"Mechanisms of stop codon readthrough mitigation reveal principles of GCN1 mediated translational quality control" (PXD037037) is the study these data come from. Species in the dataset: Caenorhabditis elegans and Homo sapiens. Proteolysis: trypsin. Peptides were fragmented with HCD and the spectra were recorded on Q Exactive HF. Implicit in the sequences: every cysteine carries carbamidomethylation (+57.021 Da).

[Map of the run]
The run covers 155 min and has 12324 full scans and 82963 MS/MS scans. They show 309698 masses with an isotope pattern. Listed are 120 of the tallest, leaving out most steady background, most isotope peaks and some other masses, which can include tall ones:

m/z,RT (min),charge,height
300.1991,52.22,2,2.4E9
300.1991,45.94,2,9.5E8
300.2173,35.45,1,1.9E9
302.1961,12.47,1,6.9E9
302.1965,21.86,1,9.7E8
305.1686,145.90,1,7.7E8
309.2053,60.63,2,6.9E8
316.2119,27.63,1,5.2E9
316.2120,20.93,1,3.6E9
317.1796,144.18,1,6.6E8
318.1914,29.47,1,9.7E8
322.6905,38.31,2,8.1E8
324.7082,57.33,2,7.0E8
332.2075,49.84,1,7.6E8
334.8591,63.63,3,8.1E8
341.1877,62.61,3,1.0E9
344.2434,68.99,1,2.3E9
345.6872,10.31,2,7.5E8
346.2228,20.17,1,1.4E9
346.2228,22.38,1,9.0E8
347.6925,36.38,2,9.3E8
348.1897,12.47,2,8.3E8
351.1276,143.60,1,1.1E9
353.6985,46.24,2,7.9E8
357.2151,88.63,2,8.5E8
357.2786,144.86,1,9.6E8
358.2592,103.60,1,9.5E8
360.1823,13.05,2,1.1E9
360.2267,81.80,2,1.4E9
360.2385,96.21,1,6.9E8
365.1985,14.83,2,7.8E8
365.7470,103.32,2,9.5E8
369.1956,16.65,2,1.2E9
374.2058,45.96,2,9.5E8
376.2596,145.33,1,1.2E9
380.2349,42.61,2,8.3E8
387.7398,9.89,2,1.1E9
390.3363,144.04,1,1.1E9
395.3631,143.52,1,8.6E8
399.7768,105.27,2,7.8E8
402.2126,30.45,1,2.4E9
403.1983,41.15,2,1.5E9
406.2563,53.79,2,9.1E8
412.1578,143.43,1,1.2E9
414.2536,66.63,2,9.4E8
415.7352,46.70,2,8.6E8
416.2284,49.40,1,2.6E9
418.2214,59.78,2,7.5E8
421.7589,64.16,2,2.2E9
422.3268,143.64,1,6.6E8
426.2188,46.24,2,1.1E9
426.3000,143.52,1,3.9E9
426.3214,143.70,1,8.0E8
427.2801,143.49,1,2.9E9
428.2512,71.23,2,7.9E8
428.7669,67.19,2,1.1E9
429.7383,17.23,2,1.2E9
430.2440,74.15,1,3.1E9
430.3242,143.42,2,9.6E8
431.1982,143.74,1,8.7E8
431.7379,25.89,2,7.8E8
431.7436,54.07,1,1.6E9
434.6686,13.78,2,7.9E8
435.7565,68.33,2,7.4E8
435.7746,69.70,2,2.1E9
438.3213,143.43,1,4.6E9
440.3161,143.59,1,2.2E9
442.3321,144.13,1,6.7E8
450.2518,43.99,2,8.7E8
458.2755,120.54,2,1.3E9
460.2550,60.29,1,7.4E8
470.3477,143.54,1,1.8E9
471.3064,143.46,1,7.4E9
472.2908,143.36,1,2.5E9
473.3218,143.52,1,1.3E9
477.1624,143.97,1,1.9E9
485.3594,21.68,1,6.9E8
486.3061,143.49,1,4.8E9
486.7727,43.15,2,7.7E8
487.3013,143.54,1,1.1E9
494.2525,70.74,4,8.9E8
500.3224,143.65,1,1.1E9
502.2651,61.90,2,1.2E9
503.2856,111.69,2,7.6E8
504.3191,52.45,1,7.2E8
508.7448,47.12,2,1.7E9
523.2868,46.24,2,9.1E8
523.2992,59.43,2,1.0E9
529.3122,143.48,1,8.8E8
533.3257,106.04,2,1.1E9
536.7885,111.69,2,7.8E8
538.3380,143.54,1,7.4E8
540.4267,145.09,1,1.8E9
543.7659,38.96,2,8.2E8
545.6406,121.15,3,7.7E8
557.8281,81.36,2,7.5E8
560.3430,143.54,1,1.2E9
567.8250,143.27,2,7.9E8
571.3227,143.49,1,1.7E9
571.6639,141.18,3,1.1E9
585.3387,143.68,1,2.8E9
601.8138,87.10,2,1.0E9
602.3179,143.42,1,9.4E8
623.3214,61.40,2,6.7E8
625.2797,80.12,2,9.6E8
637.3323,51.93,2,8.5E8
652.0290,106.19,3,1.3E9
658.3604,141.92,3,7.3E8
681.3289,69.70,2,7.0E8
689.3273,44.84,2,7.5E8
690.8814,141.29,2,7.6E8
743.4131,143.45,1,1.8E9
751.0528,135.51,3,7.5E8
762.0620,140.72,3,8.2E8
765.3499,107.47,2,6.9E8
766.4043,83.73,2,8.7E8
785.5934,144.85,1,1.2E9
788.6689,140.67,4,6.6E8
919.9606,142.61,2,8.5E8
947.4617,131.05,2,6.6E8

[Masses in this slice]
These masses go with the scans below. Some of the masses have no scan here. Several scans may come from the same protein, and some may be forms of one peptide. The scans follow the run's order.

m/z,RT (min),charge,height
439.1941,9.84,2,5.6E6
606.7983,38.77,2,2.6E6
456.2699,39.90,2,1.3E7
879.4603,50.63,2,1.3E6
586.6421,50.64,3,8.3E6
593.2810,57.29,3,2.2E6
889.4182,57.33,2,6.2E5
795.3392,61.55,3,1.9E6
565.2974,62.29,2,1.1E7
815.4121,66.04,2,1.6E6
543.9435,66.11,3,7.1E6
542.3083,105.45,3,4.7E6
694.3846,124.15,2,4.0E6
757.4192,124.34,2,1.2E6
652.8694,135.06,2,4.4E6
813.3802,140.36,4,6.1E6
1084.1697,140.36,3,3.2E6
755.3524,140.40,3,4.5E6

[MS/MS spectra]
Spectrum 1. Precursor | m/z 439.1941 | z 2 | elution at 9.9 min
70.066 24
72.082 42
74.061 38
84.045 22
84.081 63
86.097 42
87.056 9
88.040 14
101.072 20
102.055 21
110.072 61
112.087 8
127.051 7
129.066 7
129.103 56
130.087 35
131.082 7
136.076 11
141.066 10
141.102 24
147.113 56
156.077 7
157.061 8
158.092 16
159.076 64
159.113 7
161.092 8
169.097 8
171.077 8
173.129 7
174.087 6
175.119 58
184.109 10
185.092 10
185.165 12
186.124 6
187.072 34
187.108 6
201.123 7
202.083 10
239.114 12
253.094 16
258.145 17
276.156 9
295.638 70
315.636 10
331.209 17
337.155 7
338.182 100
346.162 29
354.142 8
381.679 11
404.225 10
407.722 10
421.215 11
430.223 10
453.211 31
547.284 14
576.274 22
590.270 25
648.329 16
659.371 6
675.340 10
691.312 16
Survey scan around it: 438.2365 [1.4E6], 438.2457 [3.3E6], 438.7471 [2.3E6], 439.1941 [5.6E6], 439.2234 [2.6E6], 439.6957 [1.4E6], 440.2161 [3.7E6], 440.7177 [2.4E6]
Top candidate: DATHDYR
How sure: 99%
Protein: Amyloid-beta-like protein (apl-1, Q10651)
Fragment annotation: 175.119 = y1, 338.182 = y2, 453.211 = y3, 590.270 = y4, 295.638 = y4++, 691.312 = y5, 346.162 = y5++, 381.679 = y6++, 187.072 = b2, 158.092 = y1-NH3, 337.155 = y5-H2O++, 88.040 = a1, 159.076 = a2, 239.114 = int(TH), 253.094 = int(HD), 354.142 = int(THD), 74.061 = immonium T, 110.072 = immonium H, 112.087 = immonium R-NH3, 136.076 = immonium Y

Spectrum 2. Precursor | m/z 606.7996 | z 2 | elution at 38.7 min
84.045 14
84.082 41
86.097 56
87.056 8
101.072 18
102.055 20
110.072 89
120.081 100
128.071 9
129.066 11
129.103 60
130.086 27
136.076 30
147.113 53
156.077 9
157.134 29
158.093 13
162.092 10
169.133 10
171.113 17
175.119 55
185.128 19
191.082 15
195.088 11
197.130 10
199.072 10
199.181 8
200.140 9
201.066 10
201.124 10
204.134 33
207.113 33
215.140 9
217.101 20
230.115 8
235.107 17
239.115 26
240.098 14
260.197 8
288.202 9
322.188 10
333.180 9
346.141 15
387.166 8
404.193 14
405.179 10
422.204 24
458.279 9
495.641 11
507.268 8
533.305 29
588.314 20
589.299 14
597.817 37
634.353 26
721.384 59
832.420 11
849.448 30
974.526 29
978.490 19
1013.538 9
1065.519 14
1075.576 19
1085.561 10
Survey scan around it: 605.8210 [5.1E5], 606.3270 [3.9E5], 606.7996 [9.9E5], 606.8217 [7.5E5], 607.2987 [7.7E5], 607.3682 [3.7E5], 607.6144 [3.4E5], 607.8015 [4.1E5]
Top candidate: FSEQSTGSTIR
How sure: 99%
Protein: DUF155 domain-containing protein (CELE_ZK1010.2, G5EEZ0)
Fragment annotation: 175.119 = y1, 288.202 = y2, 533.305 = y5, 634.353 = y6, 721.384 = y7, 849.448 = y8, 978.490 = y9, 1065.519 = y10, 235.107 = b2, 158.093 = y1-NH3, 832.420 = y8-NH3, 217.101 = b2-H2O, 346.141 = b3-H2O, 207.113 = a2, 84.045 = immonium E-H2O, 86.097 = immonium L/I, 101.072 = immonium Q, 102.055 = immonium E, 120.081 = immonium F

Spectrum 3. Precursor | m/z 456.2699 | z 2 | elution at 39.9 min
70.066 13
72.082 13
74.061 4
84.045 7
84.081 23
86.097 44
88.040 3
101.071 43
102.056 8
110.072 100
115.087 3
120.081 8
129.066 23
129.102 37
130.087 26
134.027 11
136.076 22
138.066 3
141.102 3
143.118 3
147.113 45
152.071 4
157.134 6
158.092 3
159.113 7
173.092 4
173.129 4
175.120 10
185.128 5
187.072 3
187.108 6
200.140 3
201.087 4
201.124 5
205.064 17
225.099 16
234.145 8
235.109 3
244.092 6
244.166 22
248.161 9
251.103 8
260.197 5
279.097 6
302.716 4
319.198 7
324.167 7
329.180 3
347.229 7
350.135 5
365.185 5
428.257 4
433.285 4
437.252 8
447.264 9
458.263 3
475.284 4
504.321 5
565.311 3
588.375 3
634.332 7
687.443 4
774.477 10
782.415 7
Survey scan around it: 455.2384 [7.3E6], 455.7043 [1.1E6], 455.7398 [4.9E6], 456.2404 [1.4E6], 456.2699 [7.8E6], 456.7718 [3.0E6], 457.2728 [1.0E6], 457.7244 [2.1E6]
Top candidate: HSVLQSLK
How sure: 99%
Protein: Amyloid-beta-like protein (apl-1, Q10651)
Fragment annotation: 147.113 = y1, 260.197 = y2, 347.229 = y3, 475.284 = y4, 588.375 = y5, 687.443 = y6, 774.477 = y7, 225.099 = b2, 324.167 = b3, 437.252 = b4, 565.311 = b5, 129.102 = y1-H2O, 130.087 = y1-NH3, 458.263 = y4-NH3, 634.332 = b6-H2O, 447.264 = precursor-H2O++, 159.113 = int(SV-CO), 173.129 = int(SL-CO), 187.108 = int(SV), 201.124 = int(SL), 329.180 = int(LQS), 72.082 = immonium V, 84.045 = immonium Q-NH3, 84.081 = immonium K-NH3, 86.097 = immonium L/I, 101.071 = immonium Q, 110.072 = immonium H

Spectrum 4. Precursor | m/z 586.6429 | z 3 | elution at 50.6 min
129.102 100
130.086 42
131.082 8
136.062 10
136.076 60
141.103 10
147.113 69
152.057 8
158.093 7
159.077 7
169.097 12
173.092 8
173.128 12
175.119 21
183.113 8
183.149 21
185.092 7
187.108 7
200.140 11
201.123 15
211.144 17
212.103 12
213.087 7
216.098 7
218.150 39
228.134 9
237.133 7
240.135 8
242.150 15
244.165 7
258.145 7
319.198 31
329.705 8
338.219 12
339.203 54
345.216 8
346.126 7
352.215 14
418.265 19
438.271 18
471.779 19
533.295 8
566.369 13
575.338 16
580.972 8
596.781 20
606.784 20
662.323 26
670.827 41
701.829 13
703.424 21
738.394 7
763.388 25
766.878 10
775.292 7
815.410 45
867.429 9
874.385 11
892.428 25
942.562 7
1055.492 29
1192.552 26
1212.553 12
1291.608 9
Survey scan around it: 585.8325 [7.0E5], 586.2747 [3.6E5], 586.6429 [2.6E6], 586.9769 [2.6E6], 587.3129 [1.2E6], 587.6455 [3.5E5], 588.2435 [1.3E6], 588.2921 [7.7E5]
Top candidate: KPLQVHYETEDVTAK
How sure: 99%
Protein: Calx-beta domain-containing protein (ncx-3, G5ECW0)
Fragment annotation: 147.113 = y1, 218.150 = y2, 319.198 = y3, 418.265 = y4, 533.295 = y5, 763.388 = y7, 892.428 = y8, 1055.492 = y9, 1192.552 = y10, 596.781 = y10++, 1291.608 = y11, 766.878 = y13++, 815.410 = y14++, 566.369 = b5, 703.424 = b6, 352.215 = b6++, 670.827 = b11++, 129.102 = y1-H2O, 130.086 = y1-NH3, 200.140 = y2-H2O, 201.123 = y2-NH3, 258.145 = y5-H2O++, 701.829 = y12-NH3++, 580.972 = precursor-NH3+++, 173.092 = int(TA), 183.149 = int(PL-CO), 211.144 = int(PL), 228.134 = int(QV), 237.133 = int(VH), 242.150 = int(LQ), 339.203 = int(PLQ), 346.126 = int(TED), 438.271 = int(PLQV), 738.394 = int(PLQVHY), 136.076 = immonium Y

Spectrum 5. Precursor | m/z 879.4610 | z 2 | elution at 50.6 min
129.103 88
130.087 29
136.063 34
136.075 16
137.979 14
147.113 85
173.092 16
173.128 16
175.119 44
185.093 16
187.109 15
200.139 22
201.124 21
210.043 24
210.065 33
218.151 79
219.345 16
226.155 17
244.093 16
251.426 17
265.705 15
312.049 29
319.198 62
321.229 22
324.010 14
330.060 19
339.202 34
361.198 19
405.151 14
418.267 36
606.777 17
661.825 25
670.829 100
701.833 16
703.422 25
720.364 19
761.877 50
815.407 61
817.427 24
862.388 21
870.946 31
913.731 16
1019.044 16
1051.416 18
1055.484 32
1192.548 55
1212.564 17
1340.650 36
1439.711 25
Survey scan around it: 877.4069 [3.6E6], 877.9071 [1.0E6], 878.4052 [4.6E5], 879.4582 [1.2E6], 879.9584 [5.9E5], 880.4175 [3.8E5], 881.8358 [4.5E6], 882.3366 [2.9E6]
Same neutral mass as scan 4, in a different charge state and at about the same time. Recurring here: scan 4's b11++, y1, y2, y3, y4, y9, y10 and y14++.
Top candidate: KPLQVHYETEDVTAK
How sure: 99%
Protein: Calx-beta domain-containing protein (ncx-3, G5ECW0)
Fragment annotation: 147.113 = y1, 218.151 = y2, 319.198 = y3, 418.267 = y4, 1055.484 = y9, 1192.548 = y10, 815.407 = y14++, 226.155 = b2, 703.422 = b6, 1340.650 = b11, 670.829 = b11++, 1439.711 = b12, 720.364 = b12++, 129.103 = y1-H2O, 130.087 = y1-NH3, 200.139 = y2-H2O, 201.124 = y2-NH3, 701.833 = y12-NH3++, 321.229 = b3-H2O, 661.825 = b11-H2O++, 761.877 = b13-H2O++, 870.946 = precursor-NH3++, 173.092 = int(TA), 339.202 = int(PLQ), 136.075 = immonium Y

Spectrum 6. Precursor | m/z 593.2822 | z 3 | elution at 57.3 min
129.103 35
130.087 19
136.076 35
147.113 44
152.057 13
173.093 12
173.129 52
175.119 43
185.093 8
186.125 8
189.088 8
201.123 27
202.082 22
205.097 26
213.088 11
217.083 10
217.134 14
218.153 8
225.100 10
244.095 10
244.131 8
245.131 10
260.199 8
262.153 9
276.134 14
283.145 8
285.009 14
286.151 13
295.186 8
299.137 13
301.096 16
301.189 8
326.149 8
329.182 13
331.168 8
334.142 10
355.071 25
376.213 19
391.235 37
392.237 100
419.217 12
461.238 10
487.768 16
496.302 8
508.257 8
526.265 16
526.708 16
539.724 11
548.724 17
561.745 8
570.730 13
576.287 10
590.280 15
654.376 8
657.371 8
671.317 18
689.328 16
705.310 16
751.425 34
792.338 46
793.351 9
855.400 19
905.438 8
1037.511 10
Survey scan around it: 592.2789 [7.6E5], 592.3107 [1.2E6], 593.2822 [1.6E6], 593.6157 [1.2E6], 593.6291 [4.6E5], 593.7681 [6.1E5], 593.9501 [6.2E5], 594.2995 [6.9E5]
Top candidate: SISHTYPSLSDEDQAK
How sure: 99%
Protein: Calx-beta domain-containing protein (ncx-3, G5ECW0)
Fragment annotation: 147.113 = y1, 218.153 = y2, 461.238 = y4, 590.280 = y5, 705.310 = y6, 792.338 = y7, 905.438 = y8, 201.123 = b2, 526.265 = b5, 689.328 = b6, 129.103 = y1-H2O, 130.087 = y1-NH3, 329.182 = y3-NH3, 508.257 = b5-H2O, 671.317 = b6-H2O, 855.400 = b8-H2O, 173.129 = a2, 326.149 = int(SHT), 136.076 = immonium Y

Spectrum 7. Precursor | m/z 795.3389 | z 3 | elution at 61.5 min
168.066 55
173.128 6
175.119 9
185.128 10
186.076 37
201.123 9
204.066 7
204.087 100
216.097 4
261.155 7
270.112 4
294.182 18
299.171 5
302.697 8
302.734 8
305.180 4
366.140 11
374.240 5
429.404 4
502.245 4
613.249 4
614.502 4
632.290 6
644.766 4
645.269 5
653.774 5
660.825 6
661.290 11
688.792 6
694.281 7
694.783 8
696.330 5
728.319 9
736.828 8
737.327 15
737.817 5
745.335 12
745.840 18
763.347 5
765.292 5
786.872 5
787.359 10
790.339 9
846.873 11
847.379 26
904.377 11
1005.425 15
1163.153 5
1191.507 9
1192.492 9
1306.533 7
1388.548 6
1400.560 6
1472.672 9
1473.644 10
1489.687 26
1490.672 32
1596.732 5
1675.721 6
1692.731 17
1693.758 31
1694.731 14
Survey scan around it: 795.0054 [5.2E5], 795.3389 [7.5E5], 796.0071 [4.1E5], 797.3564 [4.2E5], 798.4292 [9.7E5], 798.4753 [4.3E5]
Top candidate: IAN(HexNAc2Hex3)WTNEHDDFK picked at isotope +2
How sure: 90%
Protein: Amyloid-beta-like protein (apl-1, Q10651)
Fragment annotation: 294.182 = y2, 661.290 = y5, 790.339 = y6, 904.377 = y7, 1005.425 = y8, 1191.507 = y9, 688.792 = y11++, 185.128 = b2, 299.171 = b3, 644.766 = y10-NH3++, 168.066 = ox HexNAc-2H2O, 186.076 = ox HexNAc-H2O, 204.087 = ox HexNAc, 366.140 = ox HexHexNAc, 745.335 = Y0++, 846.873 = Y1++, 1489.687 = Y0, 1692.731 = Y1, 216.097 = int(TN), 645.269 = y10-NH3++ isotope, 745.840 = Y0++ isotope, 847.379 = Y1++ isotope

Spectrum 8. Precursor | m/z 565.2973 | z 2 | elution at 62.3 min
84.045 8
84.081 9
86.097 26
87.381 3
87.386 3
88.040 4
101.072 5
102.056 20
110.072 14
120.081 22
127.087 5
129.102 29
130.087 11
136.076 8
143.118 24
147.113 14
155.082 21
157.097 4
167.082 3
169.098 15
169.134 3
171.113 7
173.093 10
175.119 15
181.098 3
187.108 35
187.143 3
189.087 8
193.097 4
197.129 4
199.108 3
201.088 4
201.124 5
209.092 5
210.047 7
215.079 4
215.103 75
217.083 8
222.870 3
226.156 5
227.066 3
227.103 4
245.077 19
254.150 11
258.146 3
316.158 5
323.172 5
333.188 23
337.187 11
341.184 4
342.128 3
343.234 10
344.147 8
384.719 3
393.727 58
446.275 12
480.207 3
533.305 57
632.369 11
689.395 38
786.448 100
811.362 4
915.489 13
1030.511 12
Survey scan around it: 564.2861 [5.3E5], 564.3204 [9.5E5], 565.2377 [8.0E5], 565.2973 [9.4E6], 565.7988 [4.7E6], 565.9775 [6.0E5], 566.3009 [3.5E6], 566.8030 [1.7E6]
Top candidate: VDEPGVSIGTR
How sure: 99%
Protein: Calx-beta domain-containing protein (ncx-3, G5ECW0)
Fragment annotation: 175.119 = y1, 333.188 = y3, 446.275 = y4, 533.305 = y5, 632.369 = y6, 689.395 = y7, 786.448 = y8, 393.727 = y8++, 915.489 = y9, 1030.511 = y10, 215.103 = b2, 344.147 = b3, 384.719 = y8-H2O++, 480.207 = b5-H2O, 187.108 = a2, 127.087 = int(PG-CO), 129.102 = int(GV-CO), 143.118 = int(IG-CO), 155.082 = int(PG), 157.097 = int(GV), 171.113 = int(IG), 199.108 = int(EP-CO), 201.124 = int(SI), 209.092 = int(EP-H2O), 217.083 = int(DE-CO), 227.066 = int(DE-H2O), 227.103 = int(EP), 245.077 = int(DE), 254.150 = int(PGV), 258.146 = int(SIG), 341.184 = int(PGVS), 342.128 = int(DEP), 84.045 = immonium E-H2O, 86.097 = immonium L/I, 88.040 = immonium D, 102.056 = immonium E

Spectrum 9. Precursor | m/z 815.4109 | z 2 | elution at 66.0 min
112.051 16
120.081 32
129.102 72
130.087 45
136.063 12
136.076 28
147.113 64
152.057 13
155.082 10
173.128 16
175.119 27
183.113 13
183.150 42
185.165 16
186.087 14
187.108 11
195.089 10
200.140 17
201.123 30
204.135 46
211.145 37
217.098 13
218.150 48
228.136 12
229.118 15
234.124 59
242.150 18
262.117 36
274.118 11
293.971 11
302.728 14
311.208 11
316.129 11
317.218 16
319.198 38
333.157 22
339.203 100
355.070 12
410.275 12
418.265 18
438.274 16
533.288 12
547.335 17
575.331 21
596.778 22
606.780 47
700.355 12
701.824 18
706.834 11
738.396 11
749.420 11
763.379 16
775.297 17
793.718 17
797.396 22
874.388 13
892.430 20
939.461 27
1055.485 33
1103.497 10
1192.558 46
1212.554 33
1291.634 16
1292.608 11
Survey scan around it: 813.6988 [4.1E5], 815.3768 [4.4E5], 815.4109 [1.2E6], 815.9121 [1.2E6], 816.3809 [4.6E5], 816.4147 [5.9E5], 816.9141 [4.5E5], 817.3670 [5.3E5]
Relative to scan 4, the neutral mass is about 128.10 Da lighter. The peaks in common include scan 4's y4, y5, y7, y8, y9, y10, y10++ and y11. Moved by the same mass, divided by the ion's charge: scan 4's b5 to 438.274 (b4 here), b6 to 575.331 (b5 here), b11++ to 606.780 (b10++ here).
Top candidate: PLQVHYETEDVTAK
How sure: 99%
Protein: Calx-beta domain-containing protein (ncx-3, G5ECW0)
Fragment annotation: 147.113 = y1, 218.150 = y2, 319.198 = y3, 418.265 = y4, 533.288 = y5, 763.379 = y7, 892.430 = y8, 1055.485 = y9, 1192.558 = y10, 596.778 = y10++, 1291.634 = y11, 211.145 = b2, 339.203 = b3, 438.274 = b4, 575.331 = b5, 738.396 = b6, 1212.554 = b10, 606.780 = b10++, 706.834 = b12++, 129.102 = y1-H2O, 130.087 = y1-NH3, 200.140 = y2-H2O, 201.123 = y2-NH3, 701.824 = y12-NH3++, 183.150 = a2, 311.208 = a3, 410.275 = a4, 547.335 = a5, 228.136 = int(QV), 242.150 = int(LQ), 136.076 = immonium Y

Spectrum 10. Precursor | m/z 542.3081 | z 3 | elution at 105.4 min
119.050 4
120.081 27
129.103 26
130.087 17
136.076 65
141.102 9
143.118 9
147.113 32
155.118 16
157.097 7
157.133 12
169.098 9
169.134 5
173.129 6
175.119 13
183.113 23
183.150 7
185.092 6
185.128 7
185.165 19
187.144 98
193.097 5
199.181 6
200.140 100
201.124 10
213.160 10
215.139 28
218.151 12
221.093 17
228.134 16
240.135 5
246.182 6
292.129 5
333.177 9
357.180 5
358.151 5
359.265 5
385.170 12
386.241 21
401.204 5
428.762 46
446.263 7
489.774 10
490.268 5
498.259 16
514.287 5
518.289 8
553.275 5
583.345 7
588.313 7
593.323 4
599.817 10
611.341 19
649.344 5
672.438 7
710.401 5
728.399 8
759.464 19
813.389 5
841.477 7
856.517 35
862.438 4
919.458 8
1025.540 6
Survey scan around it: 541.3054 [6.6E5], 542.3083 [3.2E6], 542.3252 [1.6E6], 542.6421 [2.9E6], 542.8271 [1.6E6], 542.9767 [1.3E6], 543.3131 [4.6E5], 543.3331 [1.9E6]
Top candidate: TLLVYGHLDVQPAAK
How sure: 99%
Protein: Peptidase M20 dimerisation domain-containing protein (pes-9, O18000)
Fragment annotation: 147.113 = y1, 218.151 = y2, 386.241 = y4, 728.399 = y7, 841.477 = y8, 489.774 = y9++, 518.289 = y10++, 599.817 = y11++, 649.344 = y12++, 215.139 = b2, 129.103 = y1-H2O, 130.087 = y1-NH3, 200.140 = y2-H2O, 201.124 = y2-NH3, 611.341 = b11-H2O++, 187.144 = a2, 240.135 = int(PAA), 358.151 = int(YGH), 136.076 = immonium Y

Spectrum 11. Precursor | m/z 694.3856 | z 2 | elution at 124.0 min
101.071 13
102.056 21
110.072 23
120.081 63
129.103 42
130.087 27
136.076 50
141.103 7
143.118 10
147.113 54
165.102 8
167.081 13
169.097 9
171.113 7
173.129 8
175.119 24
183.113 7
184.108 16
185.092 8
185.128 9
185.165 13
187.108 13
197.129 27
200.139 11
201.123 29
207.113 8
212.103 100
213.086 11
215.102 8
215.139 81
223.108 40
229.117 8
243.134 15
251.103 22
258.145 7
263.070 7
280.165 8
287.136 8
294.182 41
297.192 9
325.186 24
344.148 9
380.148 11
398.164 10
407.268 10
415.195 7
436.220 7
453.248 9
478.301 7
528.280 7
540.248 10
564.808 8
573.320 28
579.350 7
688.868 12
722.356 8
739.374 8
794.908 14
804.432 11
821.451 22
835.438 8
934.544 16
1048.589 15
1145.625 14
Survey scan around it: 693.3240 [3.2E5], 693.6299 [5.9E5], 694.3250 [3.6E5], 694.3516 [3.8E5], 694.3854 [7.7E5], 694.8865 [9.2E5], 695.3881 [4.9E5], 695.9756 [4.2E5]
Top candidate: ELPNIQNTAIFK
How sure: 99%
Protein: Translation initiation factor eIF2B subunit epsilon (eif-2bepsilon, Q18994)
Fragment annotation: 147.113 = y1, 294.182 = y2, 407.268 = y3, 478.301 = y4, 579.350 = y5, 821.451 = y7, 934.544 = y8, 1048.589 = y9, 1145.625 = y10, 573.320 = y10++, 243.134 = b2, 129.103 = y1-H2O, 130.087 = y1-NH3, 804.432 = y7-NH3, 564.808 = y10-NH3++, 436.220 = b4-H2O, 102.056 = a1, 215.139 = a2, 287.136 = int(NTA), 325.186 = int(LPN), 415.195 = int(QNTA), 453.248 = int(PNIQ), 101.071 = immonium Q, 120.081 = immonium F

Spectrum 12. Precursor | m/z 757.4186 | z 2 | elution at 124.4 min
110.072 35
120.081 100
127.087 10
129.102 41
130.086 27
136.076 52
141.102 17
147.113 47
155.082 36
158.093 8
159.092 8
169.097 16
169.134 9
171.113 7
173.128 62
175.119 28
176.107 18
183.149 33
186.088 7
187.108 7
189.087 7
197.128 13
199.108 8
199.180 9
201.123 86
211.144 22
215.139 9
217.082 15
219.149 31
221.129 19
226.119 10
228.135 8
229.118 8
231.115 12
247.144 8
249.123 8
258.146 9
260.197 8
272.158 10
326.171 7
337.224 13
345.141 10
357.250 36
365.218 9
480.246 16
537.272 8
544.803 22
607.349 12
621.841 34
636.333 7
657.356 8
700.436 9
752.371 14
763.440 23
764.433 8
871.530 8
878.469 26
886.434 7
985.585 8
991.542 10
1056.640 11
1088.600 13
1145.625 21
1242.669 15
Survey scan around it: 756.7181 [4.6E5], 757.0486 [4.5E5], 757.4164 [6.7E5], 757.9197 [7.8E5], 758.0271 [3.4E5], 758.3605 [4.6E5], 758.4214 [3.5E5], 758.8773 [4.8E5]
Top candidate: SLAPGPIDGVSYPLK
How sure: 99%
Protein: Density-regulated protein homolog (Y47D3A.21, Q9NAH4)
Fragment annotation: 147.113 = y1, 260.197 = y2, 357.250 = y3, 607.349 = y5, 763.440 = y7, 878.469 = y8, 991.542 = y9, 1088.600 = y10, 544.803 = y10++, 1145.625 = y11, 1242.669 = y12, 621.841 = y12++, 657.356 = y13++, 201.123 = b2, 272.158 = b3, 129.102 = y1-H2O, 130.086 = y1-NH3, 173.128 = a2, 127.087 = int(PG-CO), 141.102 = int(AP-CO), 155.082 = int(PG), 169.097 = int(AP), 183.149 = int(PI-CO), 187.108 = int(VS), 211.144 = int(PI), 226.119 = int(APG), 229.118 = int(ID), 326.171 = int(PID), 365.218 = int(PGPI), 480.246 = int(PGPID), 136.076 = immonium Y

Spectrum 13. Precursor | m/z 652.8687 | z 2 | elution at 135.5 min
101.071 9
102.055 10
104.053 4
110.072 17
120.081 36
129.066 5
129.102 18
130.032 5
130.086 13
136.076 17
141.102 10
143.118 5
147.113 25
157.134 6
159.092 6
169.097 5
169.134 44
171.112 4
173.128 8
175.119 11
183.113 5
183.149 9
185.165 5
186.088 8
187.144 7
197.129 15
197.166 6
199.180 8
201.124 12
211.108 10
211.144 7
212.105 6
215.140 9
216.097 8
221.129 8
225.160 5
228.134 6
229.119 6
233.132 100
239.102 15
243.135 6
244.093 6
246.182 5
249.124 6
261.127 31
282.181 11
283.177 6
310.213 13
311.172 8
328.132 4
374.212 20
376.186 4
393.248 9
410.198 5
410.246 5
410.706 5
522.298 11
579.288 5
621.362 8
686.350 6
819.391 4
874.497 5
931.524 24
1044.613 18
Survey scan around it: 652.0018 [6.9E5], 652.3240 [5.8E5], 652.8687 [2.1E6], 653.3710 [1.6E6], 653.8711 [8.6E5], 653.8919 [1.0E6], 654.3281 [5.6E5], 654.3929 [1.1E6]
Top candidate: M(ox)ILGGPVVEFVK
How sure: 99%
Protein: Calx-beta domain-containing protein (ncx-3, G5ECW0)
Fragment annotation: 147.113 = y1, 246.182 = y2, 393.248 = y3, 522.298 = y4, 621.362 = y5, 874.497 = y8, 931.524 = y9, 1044.613 = y10, 261.127 = b2, 374.212 = b3, 129.102 = y1-H2O, 130.086 = y1-NH3, 197.129 = b2-CH4SO, 310.213 = b3-CH4SO, 233.132 = a2, 143.118 = int(LG-CO), 171.112 = int(LG), 201.124 = int(VE-CO), 211.108 = int(VE-H2O), 212.105 = int(GGP), 228.134 = int(LGG), 229.119 = int(VE), 311.172 = int(GGPV), 376.186 = int(VEF), 102.055 = immonium E, 104.053 = immonium M, 120.081 = immonium F

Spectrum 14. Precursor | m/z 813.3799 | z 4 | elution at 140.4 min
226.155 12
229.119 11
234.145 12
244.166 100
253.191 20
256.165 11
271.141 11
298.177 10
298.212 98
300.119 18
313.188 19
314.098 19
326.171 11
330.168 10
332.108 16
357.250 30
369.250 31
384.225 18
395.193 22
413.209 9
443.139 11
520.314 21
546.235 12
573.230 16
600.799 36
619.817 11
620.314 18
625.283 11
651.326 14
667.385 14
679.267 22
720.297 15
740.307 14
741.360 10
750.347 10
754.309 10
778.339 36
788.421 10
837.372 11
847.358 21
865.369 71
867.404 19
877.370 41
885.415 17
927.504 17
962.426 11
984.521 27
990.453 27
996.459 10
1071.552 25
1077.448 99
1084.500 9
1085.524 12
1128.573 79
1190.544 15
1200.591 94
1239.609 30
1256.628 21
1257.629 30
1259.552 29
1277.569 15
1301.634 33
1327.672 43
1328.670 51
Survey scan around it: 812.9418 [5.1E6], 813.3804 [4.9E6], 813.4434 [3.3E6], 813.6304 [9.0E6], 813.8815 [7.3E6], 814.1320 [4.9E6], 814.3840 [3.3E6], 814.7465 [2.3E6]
Top candidate: DYRDEVSPDISVEDSELTPIIHDDEFSK
How sure: 99%
Protein: Amyloid-beta-like protein (apl-1, Q10651)
Fragment annotation: 234.145 = y2, 625.283 = y5, 740.307 = y6, 877.370 = y7, 990.453 = y8, 1200.591 = y10, 600.799 = y10++, 1301.634 = y11, 651.326 = y11++, 679.267 = b5, 778.339 = b6, 865.369 = b7, 962.426 = b8, 1077.448 = b9, 1190.544 = b10, 1277.569 = b11, 1085.524 = y9-H2O, 847.358 = b7-H2O, 1259.552 = b11-H2O, 750.347 = a6, 837.372 = a7, 300.119 = int(SPD), 314.098 = int(EDS-H2O), 326.171 = int(PDI), 330.168 = int(SEL), 332.108 = int(EDS)
Looks chimeric with: ALIAQGSGPYFYLPK/2 at m/z 812.94, with 244.166 = y2, 298.212 = b3, 357.250 = y3, 369.250 = b4, 520.314 = y4, 667.385 = y5, 927.504 = y7, 984.521 = y8, 1071.552 = y9, 1128.573 = y10, 1256.628 = y11, 1327.672 = y12

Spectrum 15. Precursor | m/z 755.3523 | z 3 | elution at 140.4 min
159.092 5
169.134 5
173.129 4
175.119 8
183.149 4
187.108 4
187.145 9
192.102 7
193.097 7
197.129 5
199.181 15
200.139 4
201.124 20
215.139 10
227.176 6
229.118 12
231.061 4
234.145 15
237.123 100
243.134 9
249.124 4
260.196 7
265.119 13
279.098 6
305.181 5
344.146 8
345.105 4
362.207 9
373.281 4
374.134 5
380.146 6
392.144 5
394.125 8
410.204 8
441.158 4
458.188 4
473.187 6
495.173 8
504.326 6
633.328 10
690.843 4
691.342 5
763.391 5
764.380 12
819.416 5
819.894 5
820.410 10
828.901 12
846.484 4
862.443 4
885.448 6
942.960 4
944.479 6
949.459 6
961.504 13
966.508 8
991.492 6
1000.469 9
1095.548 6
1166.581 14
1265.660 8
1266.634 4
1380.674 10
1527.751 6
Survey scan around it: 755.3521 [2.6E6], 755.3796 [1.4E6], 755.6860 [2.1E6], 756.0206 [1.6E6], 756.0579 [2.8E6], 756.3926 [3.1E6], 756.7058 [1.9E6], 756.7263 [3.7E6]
Top candidate: TYDDIEFDVAEFRDSVGASK
How sure: 99%
Protein: Peptidase M20 dimerisation domain-containing protein (pes-9, O18000)
Fragment annotation: 234.145 = y2, 305.181 = y3, 362.207 = y4, 966.508 = y9, 1095.548 = y10, 1166.581 = y11, 1265.660 = y12, 633.328 = y12++, 1380.674 = y13, 690.843 = y13++, 1527.751 = y14, 764.380 = y14++, 828.901 = y15++, 885.448 = y16++, 942.960 = y17++, 1000.469 = y18++, 265.119 = b2, 380.146 = b3, 495.173 = b4, 819.894 = y15-H2O++, 237.123 = a2, 187.108 = int(SV), 201.124 = int(DI-CO), 215.139 = int(IE-CO), 229.118 = int(DI), 231.061 = int(DD), 243.134 = int(IE), 279.098 = int(YD), 344.146 = int(DDI), 374.134 = int(EFD-H2O), 392.144 = int(EFD), 394.125 = int(YDD), 473.187 = int(DDIE), 691.342 = y13++ isotope

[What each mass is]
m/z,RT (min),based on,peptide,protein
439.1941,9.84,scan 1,DATHDYR,apl-1
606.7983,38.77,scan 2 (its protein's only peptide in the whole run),FSEQSTGSTIR,DUF155 domain-containing protein (G5EEZ0) (rests on one peptide)
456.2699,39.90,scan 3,HSVLQSLK,apl-1
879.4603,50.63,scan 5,KPLQVHYETEDVTAK,ncx-3
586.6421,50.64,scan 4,KPLQVHYETEDVTAK,ncx-3
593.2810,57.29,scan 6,SISHTYPSLSDEDQAK,ncx-3
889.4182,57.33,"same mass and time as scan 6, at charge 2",SISHTYPSLSDEDQAK,ncx-3
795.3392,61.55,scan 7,IAN(HexNAc2Hex3)WTNEHDDFK picked at isotope +2,apl-1
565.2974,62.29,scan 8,VDEPGVSIGTR,ncx-3
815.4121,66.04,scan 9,PLQVHYETEDVTAK,ncx-3
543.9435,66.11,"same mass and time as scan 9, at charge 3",PLQVHYETEDVTAK,ncx-3
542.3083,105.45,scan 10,TLLVYGHLDVQPAAK,pes-9
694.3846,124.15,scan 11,ELPNIQNTAIFK,eif-2bepsilon
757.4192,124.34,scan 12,SLAPGPIDGVSYPLK,Y47D3A.21
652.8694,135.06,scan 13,M(ox)ILGGPVVEFVK,ncx-3
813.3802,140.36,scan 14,DYRDEVSPDISVEDSELTPIIHDDEFSK,apl-1
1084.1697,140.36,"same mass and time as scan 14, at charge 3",DYRDEVSPDISVEDSELTPIIHDDEFSK,apl-1
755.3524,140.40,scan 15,TYDDIEFDVAEFRDSVGASK,pes-9

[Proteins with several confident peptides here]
- Scans 1, 3, 7 and 14: 4 peptides of Amyloid-beta-like protein (apl-1, Q10651). These scans cover residues 247-258, 344-350, 363-370 and 443-470 of its 686 residues.
- Scans 4, 5, 6, 8, 9 and 13: 5 peptides of Calx-beta domain-containing protein (ncx-3, G5ECW0). These scans cover residues 279-294, 464-475, 500-514 and 561-571 of its 830 residues.
- Scans 10 and 15: 2 peptides of Peptidase M20 dimerisation domain-containing protein (pes-9, O18000). These scans cover residues 93-107 and 276-295 of its 473 residues.